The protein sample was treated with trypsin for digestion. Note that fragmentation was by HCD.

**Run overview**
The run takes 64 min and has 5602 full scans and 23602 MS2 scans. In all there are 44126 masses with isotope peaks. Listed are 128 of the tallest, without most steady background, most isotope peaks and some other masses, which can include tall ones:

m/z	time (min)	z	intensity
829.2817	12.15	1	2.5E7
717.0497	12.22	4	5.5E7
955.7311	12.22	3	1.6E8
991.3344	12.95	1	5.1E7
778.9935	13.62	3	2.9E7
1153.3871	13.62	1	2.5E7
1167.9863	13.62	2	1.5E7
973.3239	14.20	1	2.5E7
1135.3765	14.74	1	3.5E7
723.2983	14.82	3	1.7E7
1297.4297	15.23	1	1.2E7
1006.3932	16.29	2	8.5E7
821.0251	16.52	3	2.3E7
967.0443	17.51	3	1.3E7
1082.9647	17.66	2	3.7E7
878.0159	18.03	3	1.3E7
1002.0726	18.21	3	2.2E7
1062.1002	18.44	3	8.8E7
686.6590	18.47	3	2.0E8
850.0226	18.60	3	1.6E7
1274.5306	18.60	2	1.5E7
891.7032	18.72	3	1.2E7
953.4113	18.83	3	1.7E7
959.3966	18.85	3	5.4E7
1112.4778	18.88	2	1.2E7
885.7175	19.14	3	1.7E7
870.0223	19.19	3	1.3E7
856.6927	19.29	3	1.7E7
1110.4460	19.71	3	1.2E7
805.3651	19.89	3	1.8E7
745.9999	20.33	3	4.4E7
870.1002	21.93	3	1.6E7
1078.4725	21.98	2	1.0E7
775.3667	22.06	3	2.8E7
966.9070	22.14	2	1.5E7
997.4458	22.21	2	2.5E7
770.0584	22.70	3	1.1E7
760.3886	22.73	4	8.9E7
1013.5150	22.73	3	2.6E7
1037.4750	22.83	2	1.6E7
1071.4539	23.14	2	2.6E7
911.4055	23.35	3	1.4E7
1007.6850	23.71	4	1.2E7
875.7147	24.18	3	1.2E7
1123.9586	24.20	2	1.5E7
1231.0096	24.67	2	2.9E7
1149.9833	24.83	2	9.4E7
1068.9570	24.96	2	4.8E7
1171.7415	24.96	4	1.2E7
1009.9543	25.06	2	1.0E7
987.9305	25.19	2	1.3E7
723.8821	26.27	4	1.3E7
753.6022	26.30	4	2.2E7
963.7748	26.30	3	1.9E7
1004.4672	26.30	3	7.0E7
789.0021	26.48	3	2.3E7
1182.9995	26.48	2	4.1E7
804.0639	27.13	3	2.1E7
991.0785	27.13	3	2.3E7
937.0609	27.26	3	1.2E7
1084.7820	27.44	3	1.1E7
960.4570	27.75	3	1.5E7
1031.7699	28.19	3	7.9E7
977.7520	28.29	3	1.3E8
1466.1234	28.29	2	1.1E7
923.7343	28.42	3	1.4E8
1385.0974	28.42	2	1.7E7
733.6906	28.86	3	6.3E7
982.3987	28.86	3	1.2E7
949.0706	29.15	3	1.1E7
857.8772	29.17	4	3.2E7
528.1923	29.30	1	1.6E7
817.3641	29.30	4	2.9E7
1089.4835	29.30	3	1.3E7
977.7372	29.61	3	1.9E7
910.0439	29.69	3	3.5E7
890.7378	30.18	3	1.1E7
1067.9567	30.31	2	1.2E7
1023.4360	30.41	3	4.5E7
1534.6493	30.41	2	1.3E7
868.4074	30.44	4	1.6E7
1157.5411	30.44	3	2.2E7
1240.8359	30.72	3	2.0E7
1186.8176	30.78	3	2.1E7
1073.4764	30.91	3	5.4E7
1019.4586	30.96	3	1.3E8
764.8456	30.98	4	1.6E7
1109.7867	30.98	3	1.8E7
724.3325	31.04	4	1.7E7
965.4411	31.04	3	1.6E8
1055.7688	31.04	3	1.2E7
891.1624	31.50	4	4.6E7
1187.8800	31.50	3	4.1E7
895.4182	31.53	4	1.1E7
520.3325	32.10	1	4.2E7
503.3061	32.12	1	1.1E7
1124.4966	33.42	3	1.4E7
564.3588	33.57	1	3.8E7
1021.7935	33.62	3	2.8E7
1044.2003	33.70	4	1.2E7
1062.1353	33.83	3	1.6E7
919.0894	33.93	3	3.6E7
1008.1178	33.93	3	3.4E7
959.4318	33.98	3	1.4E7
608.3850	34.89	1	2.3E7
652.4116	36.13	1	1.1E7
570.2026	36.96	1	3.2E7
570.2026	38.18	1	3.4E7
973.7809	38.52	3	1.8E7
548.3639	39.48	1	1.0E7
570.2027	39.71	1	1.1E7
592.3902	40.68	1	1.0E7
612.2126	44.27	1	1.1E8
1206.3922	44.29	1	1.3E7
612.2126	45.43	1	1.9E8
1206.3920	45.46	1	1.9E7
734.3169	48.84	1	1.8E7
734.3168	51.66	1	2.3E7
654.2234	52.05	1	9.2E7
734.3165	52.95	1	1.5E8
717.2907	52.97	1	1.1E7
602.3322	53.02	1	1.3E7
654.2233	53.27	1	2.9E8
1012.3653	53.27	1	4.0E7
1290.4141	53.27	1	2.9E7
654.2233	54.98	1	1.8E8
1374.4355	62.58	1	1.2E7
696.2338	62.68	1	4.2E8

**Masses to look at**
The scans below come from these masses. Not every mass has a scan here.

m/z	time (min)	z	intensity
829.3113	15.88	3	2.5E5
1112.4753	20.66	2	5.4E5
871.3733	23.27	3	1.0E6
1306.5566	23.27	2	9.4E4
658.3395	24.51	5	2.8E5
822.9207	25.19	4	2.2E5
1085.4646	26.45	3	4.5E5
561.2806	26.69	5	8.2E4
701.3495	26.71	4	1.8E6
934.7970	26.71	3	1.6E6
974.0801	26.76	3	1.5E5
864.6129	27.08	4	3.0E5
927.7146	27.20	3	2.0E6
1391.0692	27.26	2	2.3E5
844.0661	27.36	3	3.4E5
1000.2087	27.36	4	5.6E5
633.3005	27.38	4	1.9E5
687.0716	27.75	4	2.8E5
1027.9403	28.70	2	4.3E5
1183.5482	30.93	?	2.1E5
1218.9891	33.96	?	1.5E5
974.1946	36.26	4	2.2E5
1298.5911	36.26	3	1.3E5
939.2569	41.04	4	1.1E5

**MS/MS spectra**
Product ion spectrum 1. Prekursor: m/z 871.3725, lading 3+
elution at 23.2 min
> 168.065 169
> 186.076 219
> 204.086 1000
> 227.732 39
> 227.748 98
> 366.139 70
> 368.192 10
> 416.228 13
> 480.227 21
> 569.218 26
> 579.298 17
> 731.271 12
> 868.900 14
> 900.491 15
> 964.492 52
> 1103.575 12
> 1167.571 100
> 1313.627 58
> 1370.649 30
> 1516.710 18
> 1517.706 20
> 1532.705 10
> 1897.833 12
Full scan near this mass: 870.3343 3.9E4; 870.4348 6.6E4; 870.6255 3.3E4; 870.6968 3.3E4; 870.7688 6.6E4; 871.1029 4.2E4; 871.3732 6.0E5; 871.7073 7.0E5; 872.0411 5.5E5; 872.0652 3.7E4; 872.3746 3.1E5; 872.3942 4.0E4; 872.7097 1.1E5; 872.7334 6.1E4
Leading candidate: N(HexNAc5Hex3Fuc1)ATVVWM(ox)K, highly likely, 90%
What each peak is: 168.07 ox HexNAc-2H2O; 186.08 ox HexNAc-H2O; 204.09 ox HexNAc; 366.14 ox HexHexNAc; 368.19 b4-H2O; 416.23 y3-CH4SO; 480.23 y3; 579.30 y4; 964.49 Y0; 1167.57 Y1; 1313.63 Y1+Fuc; 1370.65 Y2; 1516.71 Y2+Fuc; 1517.71 Y2+Fuc M+1; 1532.71 Y3

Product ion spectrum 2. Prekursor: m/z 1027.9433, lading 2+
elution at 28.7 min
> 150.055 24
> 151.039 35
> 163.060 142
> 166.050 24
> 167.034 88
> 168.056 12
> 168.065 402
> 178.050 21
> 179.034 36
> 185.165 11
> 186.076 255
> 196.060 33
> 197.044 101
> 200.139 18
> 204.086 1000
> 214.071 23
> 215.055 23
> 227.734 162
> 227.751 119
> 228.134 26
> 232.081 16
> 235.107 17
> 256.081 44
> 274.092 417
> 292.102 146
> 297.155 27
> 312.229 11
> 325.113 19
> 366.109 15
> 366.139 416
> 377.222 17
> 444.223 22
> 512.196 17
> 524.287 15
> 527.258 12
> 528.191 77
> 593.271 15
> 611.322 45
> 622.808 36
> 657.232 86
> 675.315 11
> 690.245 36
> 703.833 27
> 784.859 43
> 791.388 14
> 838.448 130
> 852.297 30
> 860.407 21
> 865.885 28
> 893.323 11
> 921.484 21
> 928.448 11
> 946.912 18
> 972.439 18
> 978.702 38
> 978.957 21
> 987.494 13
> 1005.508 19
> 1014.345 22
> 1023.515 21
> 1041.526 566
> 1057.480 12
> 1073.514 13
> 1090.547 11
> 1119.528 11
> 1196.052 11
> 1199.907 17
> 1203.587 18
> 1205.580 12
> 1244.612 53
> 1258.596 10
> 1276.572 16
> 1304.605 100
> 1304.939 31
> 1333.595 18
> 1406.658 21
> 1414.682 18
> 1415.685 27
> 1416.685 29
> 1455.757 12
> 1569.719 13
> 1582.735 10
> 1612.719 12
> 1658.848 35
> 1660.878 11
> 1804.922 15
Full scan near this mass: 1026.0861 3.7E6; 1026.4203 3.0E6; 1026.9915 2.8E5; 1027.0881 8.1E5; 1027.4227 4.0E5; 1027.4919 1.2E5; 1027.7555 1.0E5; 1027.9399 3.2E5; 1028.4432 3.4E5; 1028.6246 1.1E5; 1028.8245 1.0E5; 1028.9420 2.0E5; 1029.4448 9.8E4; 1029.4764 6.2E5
Leading candidate: NISFMVK with an N-glycan of about 1216 Da, composition not settled, highly likely, 90%
What each peak is: 168.07 ox HexNAc-2H2O; 186.08 ox HexNAc-H2O; 200.14 a2; 204.09 ox HexNAc; 228.13 b2; 235.11 SF internal; 297.16 b3-H2O; 366.14 ox HexHexNAc; 377.22 y3; 444.22 b4-H2O; 524.29 y4; 528.19 ox Hex2HexNAc; 593.27 b5; 611.32 y5; 622.81 Y2++; 675.32 b6-NH3; 703.83 Y3++; 784.86 Y4++; 838.45 Y0; 865.89 Y5++; 1041.53 Y1; 1244.61 Y2; 1406.66 Y3

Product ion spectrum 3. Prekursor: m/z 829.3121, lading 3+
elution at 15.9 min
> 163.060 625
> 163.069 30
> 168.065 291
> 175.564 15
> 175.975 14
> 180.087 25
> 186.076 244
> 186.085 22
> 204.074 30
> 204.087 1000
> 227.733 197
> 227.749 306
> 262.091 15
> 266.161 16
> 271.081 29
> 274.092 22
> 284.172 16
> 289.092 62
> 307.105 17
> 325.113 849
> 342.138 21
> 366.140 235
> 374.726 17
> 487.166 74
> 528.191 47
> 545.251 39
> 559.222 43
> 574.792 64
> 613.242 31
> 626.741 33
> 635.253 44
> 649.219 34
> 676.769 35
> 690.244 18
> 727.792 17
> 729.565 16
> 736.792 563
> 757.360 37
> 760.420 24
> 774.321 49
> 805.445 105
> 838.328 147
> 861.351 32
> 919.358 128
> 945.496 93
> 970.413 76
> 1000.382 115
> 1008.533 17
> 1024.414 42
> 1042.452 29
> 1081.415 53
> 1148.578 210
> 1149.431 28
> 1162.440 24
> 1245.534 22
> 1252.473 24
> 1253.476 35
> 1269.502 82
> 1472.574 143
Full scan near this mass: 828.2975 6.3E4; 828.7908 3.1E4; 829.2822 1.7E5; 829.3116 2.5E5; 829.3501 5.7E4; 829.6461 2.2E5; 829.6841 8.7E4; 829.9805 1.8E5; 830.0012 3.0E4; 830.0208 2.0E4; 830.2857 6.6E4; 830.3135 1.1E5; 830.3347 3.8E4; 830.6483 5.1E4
Leading candidate: MN(HexNAc2Hex5)YSGGDTC(cam)HK, highly likely, 90%
What each peak is: 168.07 ox HexNAc-2H2O; 186.08 ox HexNAc-H2O; 204.09 ox HexNAc; 266.16 y2-H2O; 284.17 y2; 366.14 ox HexHexNAc; 528.19 ox Hex2HexNAc; 545.25 y4; 559.22 Y2+++; 613.24 Y3+++; 635.25 Y0++; 736.79 Y1++; 774.32 y7; 838.33 Y2++; 861.35 y8; 919.36 Y3++; 1000.38 Y4++; 1024.41 y9; 1081.42 Y5++; 1269.50 Y0; 1472.57 Y1

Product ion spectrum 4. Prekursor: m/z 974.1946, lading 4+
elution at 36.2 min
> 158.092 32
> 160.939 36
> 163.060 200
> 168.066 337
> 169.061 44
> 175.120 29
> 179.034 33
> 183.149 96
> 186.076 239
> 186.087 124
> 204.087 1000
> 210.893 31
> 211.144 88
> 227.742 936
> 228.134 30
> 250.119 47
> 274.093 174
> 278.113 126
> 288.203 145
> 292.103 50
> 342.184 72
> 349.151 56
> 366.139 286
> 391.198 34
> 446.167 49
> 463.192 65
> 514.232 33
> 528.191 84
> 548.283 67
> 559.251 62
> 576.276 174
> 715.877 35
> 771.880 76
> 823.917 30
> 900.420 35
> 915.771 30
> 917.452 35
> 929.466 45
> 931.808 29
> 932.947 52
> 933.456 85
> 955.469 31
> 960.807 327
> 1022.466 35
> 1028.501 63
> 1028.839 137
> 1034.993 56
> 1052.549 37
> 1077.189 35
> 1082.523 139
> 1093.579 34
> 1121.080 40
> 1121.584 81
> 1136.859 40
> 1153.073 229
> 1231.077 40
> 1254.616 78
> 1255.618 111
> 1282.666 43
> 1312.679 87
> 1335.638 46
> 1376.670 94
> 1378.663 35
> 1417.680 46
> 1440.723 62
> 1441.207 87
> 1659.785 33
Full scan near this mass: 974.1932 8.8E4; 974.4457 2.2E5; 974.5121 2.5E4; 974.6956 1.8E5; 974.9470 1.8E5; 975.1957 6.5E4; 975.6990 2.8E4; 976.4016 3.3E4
Leading candidate: ANYNLPIM(ox)VTDSGKPPMTNITDLR plus an N-glycan near 1216 Da; its composition is open, highly likely, 90%
What each peak is: 158.09 a2; 168.07 ox HexNAc-2H2O; 169.06 b2-NH3; 175.12 y1; 183.15 LP-CO internal; 186.08 ox HexNAc-H2O; 186.09 b2; 204.09 ox HexNAc; 211.14 LP internal; 228.13 NL internal; 250.12 NY-CO internal; 278.11 NY internal; 288.20 y2; 349.15 b3; 366.14 ox HexHexNAc; 391.20 YNL internal; 446.17 b4-NH3; 463.19 b4; 528.19 ox Hex2HexNAc; 548.28 a5; 559.25 b5-NH3; 576.28 b5; 933.46 b8; 960.81 Y1+++; 1022.47 b19-NH3++; 1028.50 Y2+++; 1028.84 Y2+++ M+1; 1082.52 Y3+++; 1335.64 b12; 1440.72 Y1++

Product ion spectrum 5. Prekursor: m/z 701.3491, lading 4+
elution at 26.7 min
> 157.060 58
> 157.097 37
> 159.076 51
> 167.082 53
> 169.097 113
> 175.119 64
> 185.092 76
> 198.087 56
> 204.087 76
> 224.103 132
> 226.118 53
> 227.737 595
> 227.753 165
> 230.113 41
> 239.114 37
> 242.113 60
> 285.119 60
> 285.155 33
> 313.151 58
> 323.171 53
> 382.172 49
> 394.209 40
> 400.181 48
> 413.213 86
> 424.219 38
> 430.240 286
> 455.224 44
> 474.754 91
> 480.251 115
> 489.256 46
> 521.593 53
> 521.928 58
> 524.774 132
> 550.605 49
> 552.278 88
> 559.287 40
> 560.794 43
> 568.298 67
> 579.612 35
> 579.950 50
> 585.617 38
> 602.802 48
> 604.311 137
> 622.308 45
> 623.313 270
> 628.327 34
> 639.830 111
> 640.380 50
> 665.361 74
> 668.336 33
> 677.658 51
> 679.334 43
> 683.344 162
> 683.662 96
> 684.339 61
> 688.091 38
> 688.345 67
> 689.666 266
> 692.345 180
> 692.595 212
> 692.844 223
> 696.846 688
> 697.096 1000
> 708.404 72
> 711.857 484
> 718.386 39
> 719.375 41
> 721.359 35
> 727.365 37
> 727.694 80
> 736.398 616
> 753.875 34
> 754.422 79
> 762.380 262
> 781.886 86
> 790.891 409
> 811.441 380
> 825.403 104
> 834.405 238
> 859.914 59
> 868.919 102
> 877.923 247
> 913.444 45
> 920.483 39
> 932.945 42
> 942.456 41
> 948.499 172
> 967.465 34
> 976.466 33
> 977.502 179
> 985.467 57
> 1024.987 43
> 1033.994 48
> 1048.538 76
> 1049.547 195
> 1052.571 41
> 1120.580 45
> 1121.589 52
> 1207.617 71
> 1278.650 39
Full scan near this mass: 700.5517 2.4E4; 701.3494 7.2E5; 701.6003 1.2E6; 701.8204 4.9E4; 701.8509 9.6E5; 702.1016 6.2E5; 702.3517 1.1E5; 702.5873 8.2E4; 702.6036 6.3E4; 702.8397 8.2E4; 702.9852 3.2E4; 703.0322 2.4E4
Leading candidate: APPQTQLPSGASSGTGSASATHGGGPLPGTR, almost certain, 98%
What each peak is: 157.10 PS-CO internal; 159.08 AS internal; 167.08 PS-H2O internal; 169.10 b2; 175.12 y1; 185.09 PS internal; 224.10 PSG-H2O internal; 226.12 PQ internal; 230.11 QT internal; 239.11 TH internal; 242.11 PSG internal; 313.15 PSGA internal; 323.17 PPQ internal; 394.21 b4; 400.18 PSGAS internal; 413.21 y4-NH3; 424.22 PPQT internal; 430.24 y4; 455.22 PQTQ internal; 474.75 y10++; 552.28 y12-NH3++; 560.79 y12++; 585.62 y20+++; 604.31 y13++; 623.31 b6; 639.83 y14++; 640.38 y6; 665.36 PPQTQL internal; 683.34 y15++; 689.67 y24+++; 696.85 precursor-H2O++++; 697.10 precursor-NH3++++; 708.40 a7; 711.86 y16++; 718.39 b7-H2O; 719.38 b7-NH3; 727.37 y25+++; 727.69 y25+++ M+1; 736.40 b7; 754.42 y8; 762.38 y17++; 781.89 y18-H2O++; 790.89 y18++; 811.44 y9; 825.40 y19-H2O++; 834.41 y19++; 868.92 y20-H2O++; 877.92 y20++; 913.44 y21++; 920.48 b9; 932.95 y22-H2O++; 948.50 y10; 976.47 y23-H2O++; 977.50 b10; 985.47 y23++; 1024.99 b23++; 1033.99 y24++; 1048.54 b11; 1049.55 y11; 1120.58 y12; 1121.59 y12 M+1; 1207.62 y13; 1278.65 y14

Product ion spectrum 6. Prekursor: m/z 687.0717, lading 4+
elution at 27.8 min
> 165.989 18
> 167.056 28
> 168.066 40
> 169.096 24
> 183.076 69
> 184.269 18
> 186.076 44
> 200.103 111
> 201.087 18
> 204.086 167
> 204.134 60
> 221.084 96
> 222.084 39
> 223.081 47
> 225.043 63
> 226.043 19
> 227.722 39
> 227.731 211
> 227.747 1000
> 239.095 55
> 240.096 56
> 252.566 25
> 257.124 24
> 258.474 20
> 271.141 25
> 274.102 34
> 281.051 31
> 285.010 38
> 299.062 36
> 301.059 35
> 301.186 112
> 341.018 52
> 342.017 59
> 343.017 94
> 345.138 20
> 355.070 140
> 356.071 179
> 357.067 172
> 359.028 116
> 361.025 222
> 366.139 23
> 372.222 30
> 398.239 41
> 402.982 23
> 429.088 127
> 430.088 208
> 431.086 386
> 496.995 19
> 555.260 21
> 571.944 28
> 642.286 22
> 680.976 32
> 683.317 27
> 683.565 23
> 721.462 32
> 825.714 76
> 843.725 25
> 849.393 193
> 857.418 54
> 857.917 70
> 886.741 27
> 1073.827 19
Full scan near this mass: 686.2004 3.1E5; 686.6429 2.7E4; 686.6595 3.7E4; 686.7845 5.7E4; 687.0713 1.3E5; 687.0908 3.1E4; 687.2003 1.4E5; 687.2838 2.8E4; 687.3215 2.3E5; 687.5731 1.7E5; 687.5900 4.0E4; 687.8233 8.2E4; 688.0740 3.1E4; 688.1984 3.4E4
Leading candidate: AQASGSSHC(cam)GPNLSHPDDSGLNALAPGK, about even, 60%
What each peak is: 183.08 b2-NH3; 200.10 b2; 204.13 y2; 271.14 b3; 301.19 y3; 372.22 y4; 825.71 y25+++; 849.39 y26+++

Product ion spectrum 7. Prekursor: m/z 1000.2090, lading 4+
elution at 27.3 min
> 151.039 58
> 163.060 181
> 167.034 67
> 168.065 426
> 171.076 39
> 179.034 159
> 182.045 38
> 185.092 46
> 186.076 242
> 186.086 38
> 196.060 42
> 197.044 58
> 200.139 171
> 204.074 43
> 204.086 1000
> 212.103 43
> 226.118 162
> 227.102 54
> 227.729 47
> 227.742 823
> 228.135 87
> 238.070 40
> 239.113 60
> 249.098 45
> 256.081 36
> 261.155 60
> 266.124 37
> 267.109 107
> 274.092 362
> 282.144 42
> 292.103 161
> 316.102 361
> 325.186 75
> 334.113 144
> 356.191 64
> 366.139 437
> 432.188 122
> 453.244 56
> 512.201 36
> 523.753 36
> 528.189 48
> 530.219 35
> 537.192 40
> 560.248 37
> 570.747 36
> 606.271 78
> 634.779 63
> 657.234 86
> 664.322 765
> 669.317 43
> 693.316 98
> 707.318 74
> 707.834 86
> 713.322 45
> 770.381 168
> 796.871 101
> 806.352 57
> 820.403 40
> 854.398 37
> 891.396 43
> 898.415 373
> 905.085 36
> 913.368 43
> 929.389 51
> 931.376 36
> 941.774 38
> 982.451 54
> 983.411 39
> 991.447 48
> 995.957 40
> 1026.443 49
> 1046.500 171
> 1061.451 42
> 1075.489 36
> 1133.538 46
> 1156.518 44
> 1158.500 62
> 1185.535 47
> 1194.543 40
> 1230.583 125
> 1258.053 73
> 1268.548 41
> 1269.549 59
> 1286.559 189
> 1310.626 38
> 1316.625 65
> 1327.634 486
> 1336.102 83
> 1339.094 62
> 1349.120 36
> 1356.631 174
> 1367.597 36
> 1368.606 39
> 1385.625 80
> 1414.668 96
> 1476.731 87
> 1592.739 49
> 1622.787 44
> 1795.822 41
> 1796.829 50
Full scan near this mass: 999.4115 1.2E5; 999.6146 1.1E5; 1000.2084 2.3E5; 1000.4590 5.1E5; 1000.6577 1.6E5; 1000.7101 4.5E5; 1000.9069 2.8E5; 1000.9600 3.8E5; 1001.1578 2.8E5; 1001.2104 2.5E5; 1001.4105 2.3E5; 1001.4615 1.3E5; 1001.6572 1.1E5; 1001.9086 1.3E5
Leading candidate: NIQQDNSEAGTQPQVQTDGQQTSQSPPSPELTSEENK, highly likely, 90%
What each peak is: 200.14 a2; 228.14 b2; 261.16 y2; 282.14 SPP internal; 325.19 PQV internal; 356.19 b3; 453.24 QPQV internal; 523.75 y9++; 606.27 y5; 664.32 y12++; 669.32 PQVQTD internal; 707.32 y6; 707.83 y13++; 713.32 b6; 820.40 y7; 929.39 b8; 983.41 b9-NH3; 995.96 precursor-NH3++++; 1046.50 y9; 1133.54 y10; 1158.50 b11; 1185.54 y22-H2O++; 1194.54 y22++; 1230.58 y11; 1268.55 b12-H2O; 1269.55 b12-H2O M+1; 1286.56 b12; 1327.63 y12; 1356.63 y25++; 1414.67 y13; 1592.74 b15-H2O

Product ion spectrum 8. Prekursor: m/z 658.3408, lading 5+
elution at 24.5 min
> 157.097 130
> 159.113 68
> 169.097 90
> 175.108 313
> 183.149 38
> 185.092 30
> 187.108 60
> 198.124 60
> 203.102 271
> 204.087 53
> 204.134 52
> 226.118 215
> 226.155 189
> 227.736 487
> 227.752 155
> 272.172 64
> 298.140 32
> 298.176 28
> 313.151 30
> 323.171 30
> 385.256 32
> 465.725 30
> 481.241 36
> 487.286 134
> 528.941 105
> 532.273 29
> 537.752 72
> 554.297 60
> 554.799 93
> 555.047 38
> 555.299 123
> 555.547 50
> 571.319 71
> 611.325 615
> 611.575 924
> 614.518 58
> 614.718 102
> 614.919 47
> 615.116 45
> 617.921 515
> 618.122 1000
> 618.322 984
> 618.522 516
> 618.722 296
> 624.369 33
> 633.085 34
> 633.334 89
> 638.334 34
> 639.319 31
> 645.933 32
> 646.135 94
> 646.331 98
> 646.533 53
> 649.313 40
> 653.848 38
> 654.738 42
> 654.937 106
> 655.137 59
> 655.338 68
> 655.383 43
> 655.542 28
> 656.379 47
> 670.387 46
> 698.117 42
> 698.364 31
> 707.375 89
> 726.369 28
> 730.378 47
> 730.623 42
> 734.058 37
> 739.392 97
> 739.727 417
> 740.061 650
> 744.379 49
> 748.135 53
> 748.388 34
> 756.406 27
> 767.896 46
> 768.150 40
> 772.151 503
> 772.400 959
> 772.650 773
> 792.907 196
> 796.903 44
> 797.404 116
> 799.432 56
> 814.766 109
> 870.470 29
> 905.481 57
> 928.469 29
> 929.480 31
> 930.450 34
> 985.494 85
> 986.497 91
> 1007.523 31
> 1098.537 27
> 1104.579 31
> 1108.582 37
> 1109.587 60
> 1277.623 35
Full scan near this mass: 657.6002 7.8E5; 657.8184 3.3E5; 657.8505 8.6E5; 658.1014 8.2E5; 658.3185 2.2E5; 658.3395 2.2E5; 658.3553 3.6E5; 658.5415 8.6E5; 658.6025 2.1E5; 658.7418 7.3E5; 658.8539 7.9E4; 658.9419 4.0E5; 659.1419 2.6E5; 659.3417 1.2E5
Leading candidate: TTPAENGVNHTATLAPKPPSQAPHSQPAPGSVK, highly likely, 90%
What each peak is: 175.11 a2; 185.09 b2-H2O; 187.11 y4-NH3++; 203.10 b2; 487.29 y5; 528.94 y16+++; 617.92 y31^5; 618.12 y31^5 M+1; 618.32 y31^5 M+2; 618.52 y31^5 M+3; 633.33 b19+++; 654.74 precursor-H2O^5; 654.94 precursor-NH3^5; 655.14 precursor-NH3^5 M+1; 655.34 precursor-NH3^5 M+2; 655.38 y7; 655.54 precursor-NH3^5 M+3; 744.38 y15++; 756.41 y23+++; 792.91 y16++; 870.47 y9; 905.48 y18++; 1007.52 y10; 1104.58 y11
Probably mixed in: GGSQGEEVGELPR (2+), giving 272.17 y2; 385.26 y3; 571.32 y5; 670.39 y6; 799.43 y7; 928.47 y8; 985.49 y9

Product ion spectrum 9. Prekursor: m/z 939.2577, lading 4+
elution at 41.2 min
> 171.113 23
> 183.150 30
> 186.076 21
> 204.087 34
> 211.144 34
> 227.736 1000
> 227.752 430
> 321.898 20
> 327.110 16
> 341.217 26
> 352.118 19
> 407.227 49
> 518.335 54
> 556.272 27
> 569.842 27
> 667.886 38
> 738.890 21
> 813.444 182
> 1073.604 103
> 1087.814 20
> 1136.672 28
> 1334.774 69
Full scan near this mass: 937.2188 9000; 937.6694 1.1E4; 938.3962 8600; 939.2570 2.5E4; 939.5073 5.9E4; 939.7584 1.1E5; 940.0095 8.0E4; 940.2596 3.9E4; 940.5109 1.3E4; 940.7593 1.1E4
Leading candidate: ASPATQPPPLLPPSNPGPDATVVGSAPTPLLPPSATAAAK, about even, 60%
What each peak is: 407.23 y9++; 518.34 PPPLL internal; 556.27 b6; 667.89 y14++; 813.44 y9; 1073.60 b11; 1136.67 y12; 1334.77 y14

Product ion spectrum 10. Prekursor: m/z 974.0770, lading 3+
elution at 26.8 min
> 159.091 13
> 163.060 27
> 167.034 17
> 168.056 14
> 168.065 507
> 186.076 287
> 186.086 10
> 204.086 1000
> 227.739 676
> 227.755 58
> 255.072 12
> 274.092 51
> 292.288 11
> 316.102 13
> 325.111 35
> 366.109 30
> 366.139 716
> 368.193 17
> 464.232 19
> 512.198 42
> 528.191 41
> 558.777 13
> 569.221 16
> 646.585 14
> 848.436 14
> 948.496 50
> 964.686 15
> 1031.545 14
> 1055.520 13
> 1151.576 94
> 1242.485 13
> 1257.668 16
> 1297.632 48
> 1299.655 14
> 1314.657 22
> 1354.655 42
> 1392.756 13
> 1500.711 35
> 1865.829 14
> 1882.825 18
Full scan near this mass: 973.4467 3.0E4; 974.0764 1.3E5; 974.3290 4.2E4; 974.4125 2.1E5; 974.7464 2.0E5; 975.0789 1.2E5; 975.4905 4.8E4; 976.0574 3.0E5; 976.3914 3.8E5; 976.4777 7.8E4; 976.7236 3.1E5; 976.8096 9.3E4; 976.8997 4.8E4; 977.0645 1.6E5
Leading candidate: N(HexNAc5Hex5Fuc1)ATVVWMK, highly likely, 90%
What each peak is: 159.09 immonium W; 168.07 ox HexNAc-2H2O; 186.08 ox HexNAc-H2O; 186.09 b2; 204.09 ox HexNAc; 366.14 ox HexHexNAc; 368.19 b4-H2O; 464.23 y3; 512.20 ox HexHexNAcFuc; 528.19 ox Hex2HexNAc; 948.50 Y0; 1151.58 Y1; 1297.63 Y1+Fuc; 1354.66 Y2; 1500.71 Y2+Fuc

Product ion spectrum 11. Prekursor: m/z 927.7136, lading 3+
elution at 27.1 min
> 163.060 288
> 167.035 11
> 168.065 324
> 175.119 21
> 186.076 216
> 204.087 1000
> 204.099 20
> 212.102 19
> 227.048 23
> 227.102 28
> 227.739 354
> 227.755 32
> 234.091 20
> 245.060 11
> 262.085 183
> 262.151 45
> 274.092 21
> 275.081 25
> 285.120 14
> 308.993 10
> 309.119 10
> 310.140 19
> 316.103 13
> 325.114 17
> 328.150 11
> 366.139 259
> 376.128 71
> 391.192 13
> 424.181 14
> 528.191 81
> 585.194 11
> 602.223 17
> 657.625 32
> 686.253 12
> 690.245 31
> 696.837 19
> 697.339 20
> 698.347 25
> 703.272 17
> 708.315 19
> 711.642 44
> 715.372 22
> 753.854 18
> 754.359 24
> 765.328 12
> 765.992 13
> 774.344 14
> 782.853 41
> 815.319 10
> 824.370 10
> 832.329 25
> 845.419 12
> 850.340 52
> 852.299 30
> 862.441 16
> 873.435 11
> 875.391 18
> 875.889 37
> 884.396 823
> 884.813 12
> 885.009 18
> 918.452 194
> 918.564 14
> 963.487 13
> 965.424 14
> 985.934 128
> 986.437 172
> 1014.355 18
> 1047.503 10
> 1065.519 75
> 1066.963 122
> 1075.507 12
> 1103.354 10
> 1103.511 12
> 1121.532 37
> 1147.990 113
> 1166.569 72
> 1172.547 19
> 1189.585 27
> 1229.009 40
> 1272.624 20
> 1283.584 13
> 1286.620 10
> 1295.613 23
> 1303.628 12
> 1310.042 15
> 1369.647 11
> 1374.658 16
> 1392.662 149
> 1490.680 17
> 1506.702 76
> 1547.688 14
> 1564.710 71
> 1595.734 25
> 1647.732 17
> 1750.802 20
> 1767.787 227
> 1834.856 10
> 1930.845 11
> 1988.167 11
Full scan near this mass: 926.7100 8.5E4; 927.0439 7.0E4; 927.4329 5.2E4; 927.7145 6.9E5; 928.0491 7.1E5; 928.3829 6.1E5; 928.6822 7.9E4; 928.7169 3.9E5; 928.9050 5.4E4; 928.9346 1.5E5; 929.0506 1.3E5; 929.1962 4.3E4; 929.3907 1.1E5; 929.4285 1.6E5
Leading candidate: TC(cam)NPETFPLN(HexNAc2Hex5)ESR, highly likely, 90%
What each peak is: 168.07 ox HexNAc-2H2O; 175.12 y1; 186.08 ox HexNAc-H2O; 204.09 ox HexNAc; 212.10 NP internal; 227.10 PE internal; 234.09 a2; 262.09 b2; 262.15 y2; 275.08 C(cam)N internal; 310.14 PET-H2O internal; 328.15 PET internal; 366.14 ox HexHexNAc; 376.13 b3; 391.19 y3; 528.19 ox Hex2HexNAc; 585.19 b5-NH3; 602.22 b5; 657.63 Y2+++; 698.35 y6-NH3; 703.27 b6; 711.64 Y3+++; 715.37 y6; 782.85 Y0++; 832.33 b7-H2O; 845.42 y7-NH3; 850.34 b7; 862.44 y7; 884.40 Y1++; 963.49 y8; 985.93 Y2++; 986.44 Y2++ M+1; 1066.96 Y3++; 1075.51 y9-NH3; 1147.99 Y4++; 1172.55 y10-NH3; 1189.59 y10; 1229.01 Y5++; 1303.63 y11; 1564.71 Y0; 1767.79 Y1

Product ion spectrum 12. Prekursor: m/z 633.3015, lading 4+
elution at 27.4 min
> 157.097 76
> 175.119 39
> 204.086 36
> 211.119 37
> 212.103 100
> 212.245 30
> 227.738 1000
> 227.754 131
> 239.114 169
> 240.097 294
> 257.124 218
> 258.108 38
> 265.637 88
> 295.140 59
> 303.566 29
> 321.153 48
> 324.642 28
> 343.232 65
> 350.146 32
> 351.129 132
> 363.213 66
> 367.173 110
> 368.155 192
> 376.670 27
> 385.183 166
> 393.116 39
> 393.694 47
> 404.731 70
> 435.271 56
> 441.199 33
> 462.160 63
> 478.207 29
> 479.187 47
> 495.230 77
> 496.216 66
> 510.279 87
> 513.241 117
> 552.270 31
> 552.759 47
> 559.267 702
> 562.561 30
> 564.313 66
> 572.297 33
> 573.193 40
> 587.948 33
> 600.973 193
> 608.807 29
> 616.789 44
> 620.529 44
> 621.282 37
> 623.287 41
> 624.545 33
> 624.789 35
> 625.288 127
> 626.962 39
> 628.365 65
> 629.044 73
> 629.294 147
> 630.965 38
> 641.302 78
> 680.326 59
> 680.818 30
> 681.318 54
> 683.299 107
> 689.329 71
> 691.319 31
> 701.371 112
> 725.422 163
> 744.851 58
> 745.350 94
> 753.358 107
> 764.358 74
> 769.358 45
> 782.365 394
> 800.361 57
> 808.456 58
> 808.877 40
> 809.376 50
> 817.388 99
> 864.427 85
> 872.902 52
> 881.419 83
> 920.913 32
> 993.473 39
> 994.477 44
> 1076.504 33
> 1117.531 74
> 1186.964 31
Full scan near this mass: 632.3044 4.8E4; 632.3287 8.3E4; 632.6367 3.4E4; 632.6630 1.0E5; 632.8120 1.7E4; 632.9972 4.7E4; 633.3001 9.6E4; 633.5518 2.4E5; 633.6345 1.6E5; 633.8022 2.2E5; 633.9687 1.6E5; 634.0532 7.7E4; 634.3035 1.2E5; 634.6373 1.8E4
Leading candidate: QQQQQQQQQQQQEYHELFR, almost certain, 99%
What each peak is: 175.12 y1; 239.11 b2-H2O; 240.10 b2-NH3; 257.12 b2; 367.17 b3-H2O; 368.16 b3-NH3; 385.18 b3; 435.27 y3; 495.23 b4-H2O; 496.22 b4-NH3; 513.24 b4; 552.27 y8-H2O++; 552.76 y8-NH3++; 564.31 y4; 587.95 y13+++; 616.79 y9-NH3++; 623.29 b5-H2O; 629.04 precursor-NH3++++; 629.29 precursor-NH3++++ M+1; 641.30 b5; 680.33 y10-H2O++; 680.82 y10-NH3++; 689.33 y10++; 701.37 y5; 744.85 y11-NH3++; 745.35 y11-NH3++ M+1; 753.36 y11++; 769.36 b6; 808.88 y12-NH3++; 809.38 y12-NH3++ M+1; 817.39 y12++; 864.43 y6; 872.90 y13-NH3++; 881.42 y13++; 993.47 y7; 994.48 y7 M+1

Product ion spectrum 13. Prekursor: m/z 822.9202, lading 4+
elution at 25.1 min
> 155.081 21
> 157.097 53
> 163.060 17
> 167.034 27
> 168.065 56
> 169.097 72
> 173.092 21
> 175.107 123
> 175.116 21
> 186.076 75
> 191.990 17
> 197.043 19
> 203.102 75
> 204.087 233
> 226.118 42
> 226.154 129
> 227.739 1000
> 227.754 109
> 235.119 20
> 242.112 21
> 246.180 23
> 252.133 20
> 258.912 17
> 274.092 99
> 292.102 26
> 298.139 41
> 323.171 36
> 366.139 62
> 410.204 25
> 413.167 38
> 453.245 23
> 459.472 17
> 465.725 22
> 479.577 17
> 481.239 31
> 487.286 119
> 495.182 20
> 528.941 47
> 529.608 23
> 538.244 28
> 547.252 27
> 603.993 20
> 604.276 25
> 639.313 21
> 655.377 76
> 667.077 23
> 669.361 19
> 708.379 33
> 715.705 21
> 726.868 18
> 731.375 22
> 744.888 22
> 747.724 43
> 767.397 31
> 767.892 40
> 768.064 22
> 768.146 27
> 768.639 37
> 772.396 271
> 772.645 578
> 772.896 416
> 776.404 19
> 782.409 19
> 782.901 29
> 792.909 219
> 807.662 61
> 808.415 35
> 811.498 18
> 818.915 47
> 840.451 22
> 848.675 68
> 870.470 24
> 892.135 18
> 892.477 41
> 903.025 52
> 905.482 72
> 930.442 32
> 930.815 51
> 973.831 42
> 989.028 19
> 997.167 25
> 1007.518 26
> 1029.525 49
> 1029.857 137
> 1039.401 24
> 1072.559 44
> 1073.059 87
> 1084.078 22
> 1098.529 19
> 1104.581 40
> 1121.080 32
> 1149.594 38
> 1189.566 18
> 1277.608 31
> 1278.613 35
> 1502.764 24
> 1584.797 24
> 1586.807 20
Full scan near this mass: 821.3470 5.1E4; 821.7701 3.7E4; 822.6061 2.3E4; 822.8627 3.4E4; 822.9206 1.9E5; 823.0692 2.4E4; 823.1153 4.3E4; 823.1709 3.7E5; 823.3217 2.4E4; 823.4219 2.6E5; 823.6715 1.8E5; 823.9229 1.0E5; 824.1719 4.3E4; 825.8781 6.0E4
Relative to scan 8, the neutral mass is about 0.98 Da heavier. Shared peaks include that scan's y5, y7, y9, y10, y11, y16++, y16+++ and y18++.
Leading candidate: TTPAEN(deam)GVNHTATLAPKPPSQAPHSQPAPGSVK, more likely than not, 75%; or TTPAENGVN(deam)HTATLAPKPPSQAPHSQPAPGSVK, less likely, 15%
What each peak is, assuming the first: 175.11 a2; 203.10 b2; 246.18 y2; 487.29 y5; 528.94 y16+++; 603.99 y18+++; 655.38 y7; 772.40 y31++++; 772.65 y31++++ M+1; 772.90 y31++++ M+2; 792.91 y16++; 870.47 y9; 892.14 y27+++; 892.48 y27+++ M+1; 905.48 y18++; 989.03 y20-NH3++; 997.17 y30+++; 1007.52 y10; 1029.53 y31+++; 1029.86 y31+++ M+1; 1104.58 y11; 1584.80 y16

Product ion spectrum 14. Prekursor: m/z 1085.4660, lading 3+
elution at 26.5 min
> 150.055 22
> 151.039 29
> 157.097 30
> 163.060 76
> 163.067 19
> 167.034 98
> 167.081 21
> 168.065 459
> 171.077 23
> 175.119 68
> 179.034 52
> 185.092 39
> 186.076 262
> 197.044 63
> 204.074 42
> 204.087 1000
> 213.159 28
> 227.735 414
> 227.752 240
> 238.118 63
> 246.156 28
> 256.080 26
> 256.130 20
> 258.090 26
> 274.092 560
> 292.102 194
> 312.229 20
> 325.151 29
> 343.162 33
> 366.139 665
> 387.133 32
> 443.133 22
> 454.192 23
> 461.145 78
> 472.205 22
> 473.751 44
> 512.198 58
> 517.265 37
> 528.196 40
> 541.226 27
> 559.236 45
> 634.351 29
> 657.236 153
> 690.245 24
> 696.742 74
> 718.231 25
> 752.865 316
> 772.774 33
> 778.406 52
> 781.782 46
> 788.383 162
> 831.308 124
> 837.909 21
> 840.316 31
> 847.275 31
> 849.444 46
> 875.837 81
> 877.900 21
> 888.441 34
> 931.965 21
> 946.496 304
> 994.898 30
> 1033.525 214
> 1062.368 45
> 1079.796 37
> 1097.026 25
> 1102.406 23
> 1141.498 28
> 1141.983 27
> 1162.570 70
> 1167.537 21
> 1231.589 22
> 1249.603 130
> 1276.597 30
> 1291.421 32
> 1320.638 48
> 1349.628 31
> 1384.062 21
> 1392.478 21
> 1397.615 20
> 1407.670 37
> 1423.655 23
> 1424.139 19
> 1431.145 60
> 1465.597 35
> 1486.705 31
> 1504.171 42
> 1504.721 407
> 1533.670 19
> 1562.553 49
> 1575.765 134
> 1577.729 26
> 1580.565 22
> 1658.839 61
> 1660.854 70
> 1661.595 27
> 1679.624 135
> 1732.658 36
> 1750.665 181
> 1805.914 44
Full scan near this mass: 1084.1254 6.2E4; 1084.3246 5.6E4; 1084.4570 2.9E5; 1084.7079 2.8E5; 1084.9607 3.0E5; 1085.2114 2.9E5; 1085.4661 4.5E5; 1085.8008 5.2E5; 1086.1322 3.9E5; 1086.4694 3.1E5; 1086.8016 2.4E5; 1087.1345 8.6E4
Leading candidate: GEGGC(cam)PC(cam)ESGAGGDTSTVAPSASESPAGSSSTLAR, almost certain, 99%
What each peak is: 175.12 y1; 238.12 APS-H2O internal; 246.16 y2; 256.13 APS internal; 343.16 PSAS internal; 387.13 PC(cam)E internal; 443.13 b5-H2O; 461.15 b5; 472.21 PSASE internal; 473.75 y10++; 517.27 y11++; 559.24 PSASES internal; 634.35 y6; 718.23 b7; 752.87 y16++; 778.41 y8; 788.38 y17++; 837.91 y18++; 847.28 b8; 849.44 y9; 888.44 y19++; 931.97 y20++; 946.50 y10; 1033.53 y11; 1062.37 b11; 1079.80 precursor-NH3+++; 1097.03 y24++; 1162.57 y12; 1231.59 y13-H2O; 1249.60 y13; 1291.42 b14; 1320.64 y14; 1392.48 b15; 1397.62 y30++; 1407.67 y15; 1486.71 y16-H2O; 1504.72 y16; 1562.55 b17-H2O; 1575.77 y17; 1580.57 b17; 1661.60 b18-H2O; 1679.62 b18; 1732.66 b19-H2O; 1750.67 b19

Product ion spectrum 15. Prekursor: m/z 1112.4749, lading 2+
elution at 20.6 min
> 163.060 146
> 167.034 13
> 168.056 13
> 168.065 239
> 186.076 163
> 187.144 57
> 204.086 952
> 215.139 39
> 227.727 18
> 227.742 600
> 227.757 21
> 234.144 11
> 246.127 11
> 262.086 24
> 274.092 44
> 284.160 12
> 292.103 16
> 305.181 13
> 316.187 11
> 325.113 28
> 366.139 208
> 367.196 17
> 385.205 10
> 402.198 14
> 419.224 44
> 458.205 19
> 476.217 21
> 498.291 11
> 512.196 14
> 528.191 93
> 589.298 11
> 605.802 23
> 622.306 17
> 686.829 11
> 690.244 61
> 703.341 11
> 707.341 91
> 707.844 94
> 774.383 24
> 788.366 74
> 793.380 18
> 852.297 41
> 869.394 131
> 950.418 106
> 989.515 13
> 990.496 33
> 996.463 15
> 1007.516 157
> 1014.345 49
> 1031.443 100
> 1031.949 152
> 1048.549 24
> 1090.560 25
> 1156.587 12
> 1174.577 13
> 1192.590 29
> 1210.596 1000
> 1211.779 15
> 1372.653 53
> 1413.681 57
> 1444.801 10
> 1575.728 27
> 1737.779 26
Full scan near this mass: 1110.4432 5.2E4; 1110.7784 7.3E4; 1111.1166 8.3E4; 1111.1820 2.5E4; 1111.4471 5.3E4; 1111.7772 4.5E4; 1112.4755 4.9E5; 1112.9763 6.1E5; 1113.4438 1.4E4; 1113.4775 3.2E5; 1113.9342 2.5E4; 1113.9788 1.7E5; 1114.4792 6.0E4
Leading candidate: NVTEKMASK, glycosylated (about 1216 Da of glycan, composition uncertain), highly likely, 90%
What each peak is: 168.07 ox HexNAc-2H2O; 186.08 ox HexNAc-H2O; 204.09 ox HexNAc; 234.14 y2; 305.18 y3; 366.14 ox HexHexNAc; 528.19 ox Hex2HexNAc; 605.80 Y1++; 703.34 b6; 707.34 Y2++; 707.84 Y2++ M+1; 774.38 b7; 788.37 Y3++; 869.39 Y4++; 950.42 Y5++; 1007.52 Y0; 1210.60 Y1; 1413.68 Y2; 1575.73 Y3; 1737.78 Y4

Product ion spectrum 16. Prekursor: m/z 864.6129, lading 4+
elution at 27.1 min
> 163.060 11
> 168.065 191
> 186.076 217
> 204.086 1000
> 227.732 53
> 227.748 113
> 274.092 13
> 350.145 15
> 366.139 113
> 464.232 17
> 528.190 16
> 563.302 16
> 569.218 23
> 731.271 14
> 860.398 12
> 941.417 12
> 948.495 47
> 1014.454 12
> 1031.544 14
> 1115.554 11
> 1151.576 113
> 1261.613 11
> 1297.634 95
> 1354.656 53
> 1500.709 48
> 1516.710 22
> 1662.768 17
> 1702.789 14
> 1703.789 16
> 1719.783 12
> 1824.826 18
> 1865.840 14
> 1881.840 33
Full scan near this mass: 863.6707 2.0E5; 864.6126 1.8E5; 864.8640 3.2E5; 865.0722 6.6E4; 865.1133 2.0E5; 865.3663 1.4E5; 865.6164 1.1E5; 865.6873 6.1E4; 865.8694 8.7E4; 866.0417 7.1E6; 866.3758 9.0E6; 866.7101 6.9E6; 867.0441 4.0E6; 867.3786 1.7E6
Leading candidate: NATVVWMK plus an N-glycan near 2507 Da; its composition is open, highly likely, 90%
What each peak is: 168.07 ox HexNAc-2H2O; 186.08 ox HexNAc-H2O; 204.09 ox HexNAc; 274.09 ox NeuAc-H2O; 366.14 ox HexHexNAc; 464.23 y3; 528.19 ox Hex2HexNAc; 563.30 y4; 948.50 Y0; 1151.58 Y1; 1297.63 Y1+Fuc; 1354.66 Y2; 1500.71 Y2+Fuc; 1516.71 Y3

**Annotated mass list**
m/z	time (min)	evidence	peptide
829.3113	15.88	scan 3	MN(HexNAc2Hex5)YSGGDTC(cam)HK
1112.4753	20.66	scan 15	NVTEKMASK with an N-glycan of about 1216 Da, composition not settled
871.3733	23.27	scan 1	N(HexNAc5Hex3Fuc1)ATVVWM(ox)K
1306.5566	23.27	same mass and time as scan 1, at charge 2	N(HexNAc5Hex3Fuc1)ATVVWM(ox)K
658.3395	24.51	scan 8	TTPAENGVNHTATLAPKPPSQAPHSQPAPGSVK
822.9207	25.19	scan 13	TTPAEN(deam)GVNHTATLAPKPPSQAPHSQPAPGSVK (uncertain)
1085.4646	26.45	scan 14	GEGGC(cam)PC(cam)ESGAGGDTSTVAPSASESPAGSSSTLAR
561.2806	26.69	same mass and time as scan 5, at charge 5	APPQTQLPSGASSGTGSASATHGGGPLPGTR
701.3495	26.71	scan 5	APPQTQLPSGASSGTGSASATHGGGPLPGTR
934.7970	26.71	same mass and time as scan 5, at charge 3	APPQTQLPSGASSGTGSASATHGGGPLPGTR
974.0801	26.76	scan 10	N(HexNAc5Hex5Fuc1)ATVVWMK
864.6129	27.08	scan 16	NATVVWMK, glycosylated (about 2507 Da of glycan, composition uncertain)
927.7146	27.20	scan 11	TC(cam)NPETFPLN(HexNAc2Hex5)ESR
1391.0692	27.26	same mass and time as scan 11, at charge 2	TC(cam)NPETFPLN(HexNAc2Hex5)ESR
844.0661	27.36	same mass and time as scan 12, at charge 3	QQQQQQQQQQQQEYHELFR
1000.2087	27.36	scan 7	NIQQDNSEAGTQPQVQTDGQQTSQSPPSPELTSEENK
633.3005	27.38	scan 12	QQQQQQQQQQQQEYHELFR
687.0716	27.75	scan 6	AQASGSSHC(cam)GPNLSHPDDSGLNALAPGK (uncertain)
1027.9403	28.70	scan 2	NISFMVK plus an N-glycan near 1216 Da; its composition is open
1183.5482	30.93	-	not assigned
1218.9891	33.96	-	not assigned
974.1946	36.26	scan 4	ANYNLPIM(ox)VTDSGKPPMTNITDLR plus an N-glycan near 1216 Da; its composition is open
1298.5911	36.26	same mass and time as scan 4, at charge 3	ANYNLPIM(ox)VTDSGKPPMTNITDLR, glycosylated (about 1216 Da of glycan, composition uncertain)
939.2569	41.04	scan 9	ASPATQPPPLLPPSNPGPDATVVGSAPTPLLPPSATAAAK (uncertain)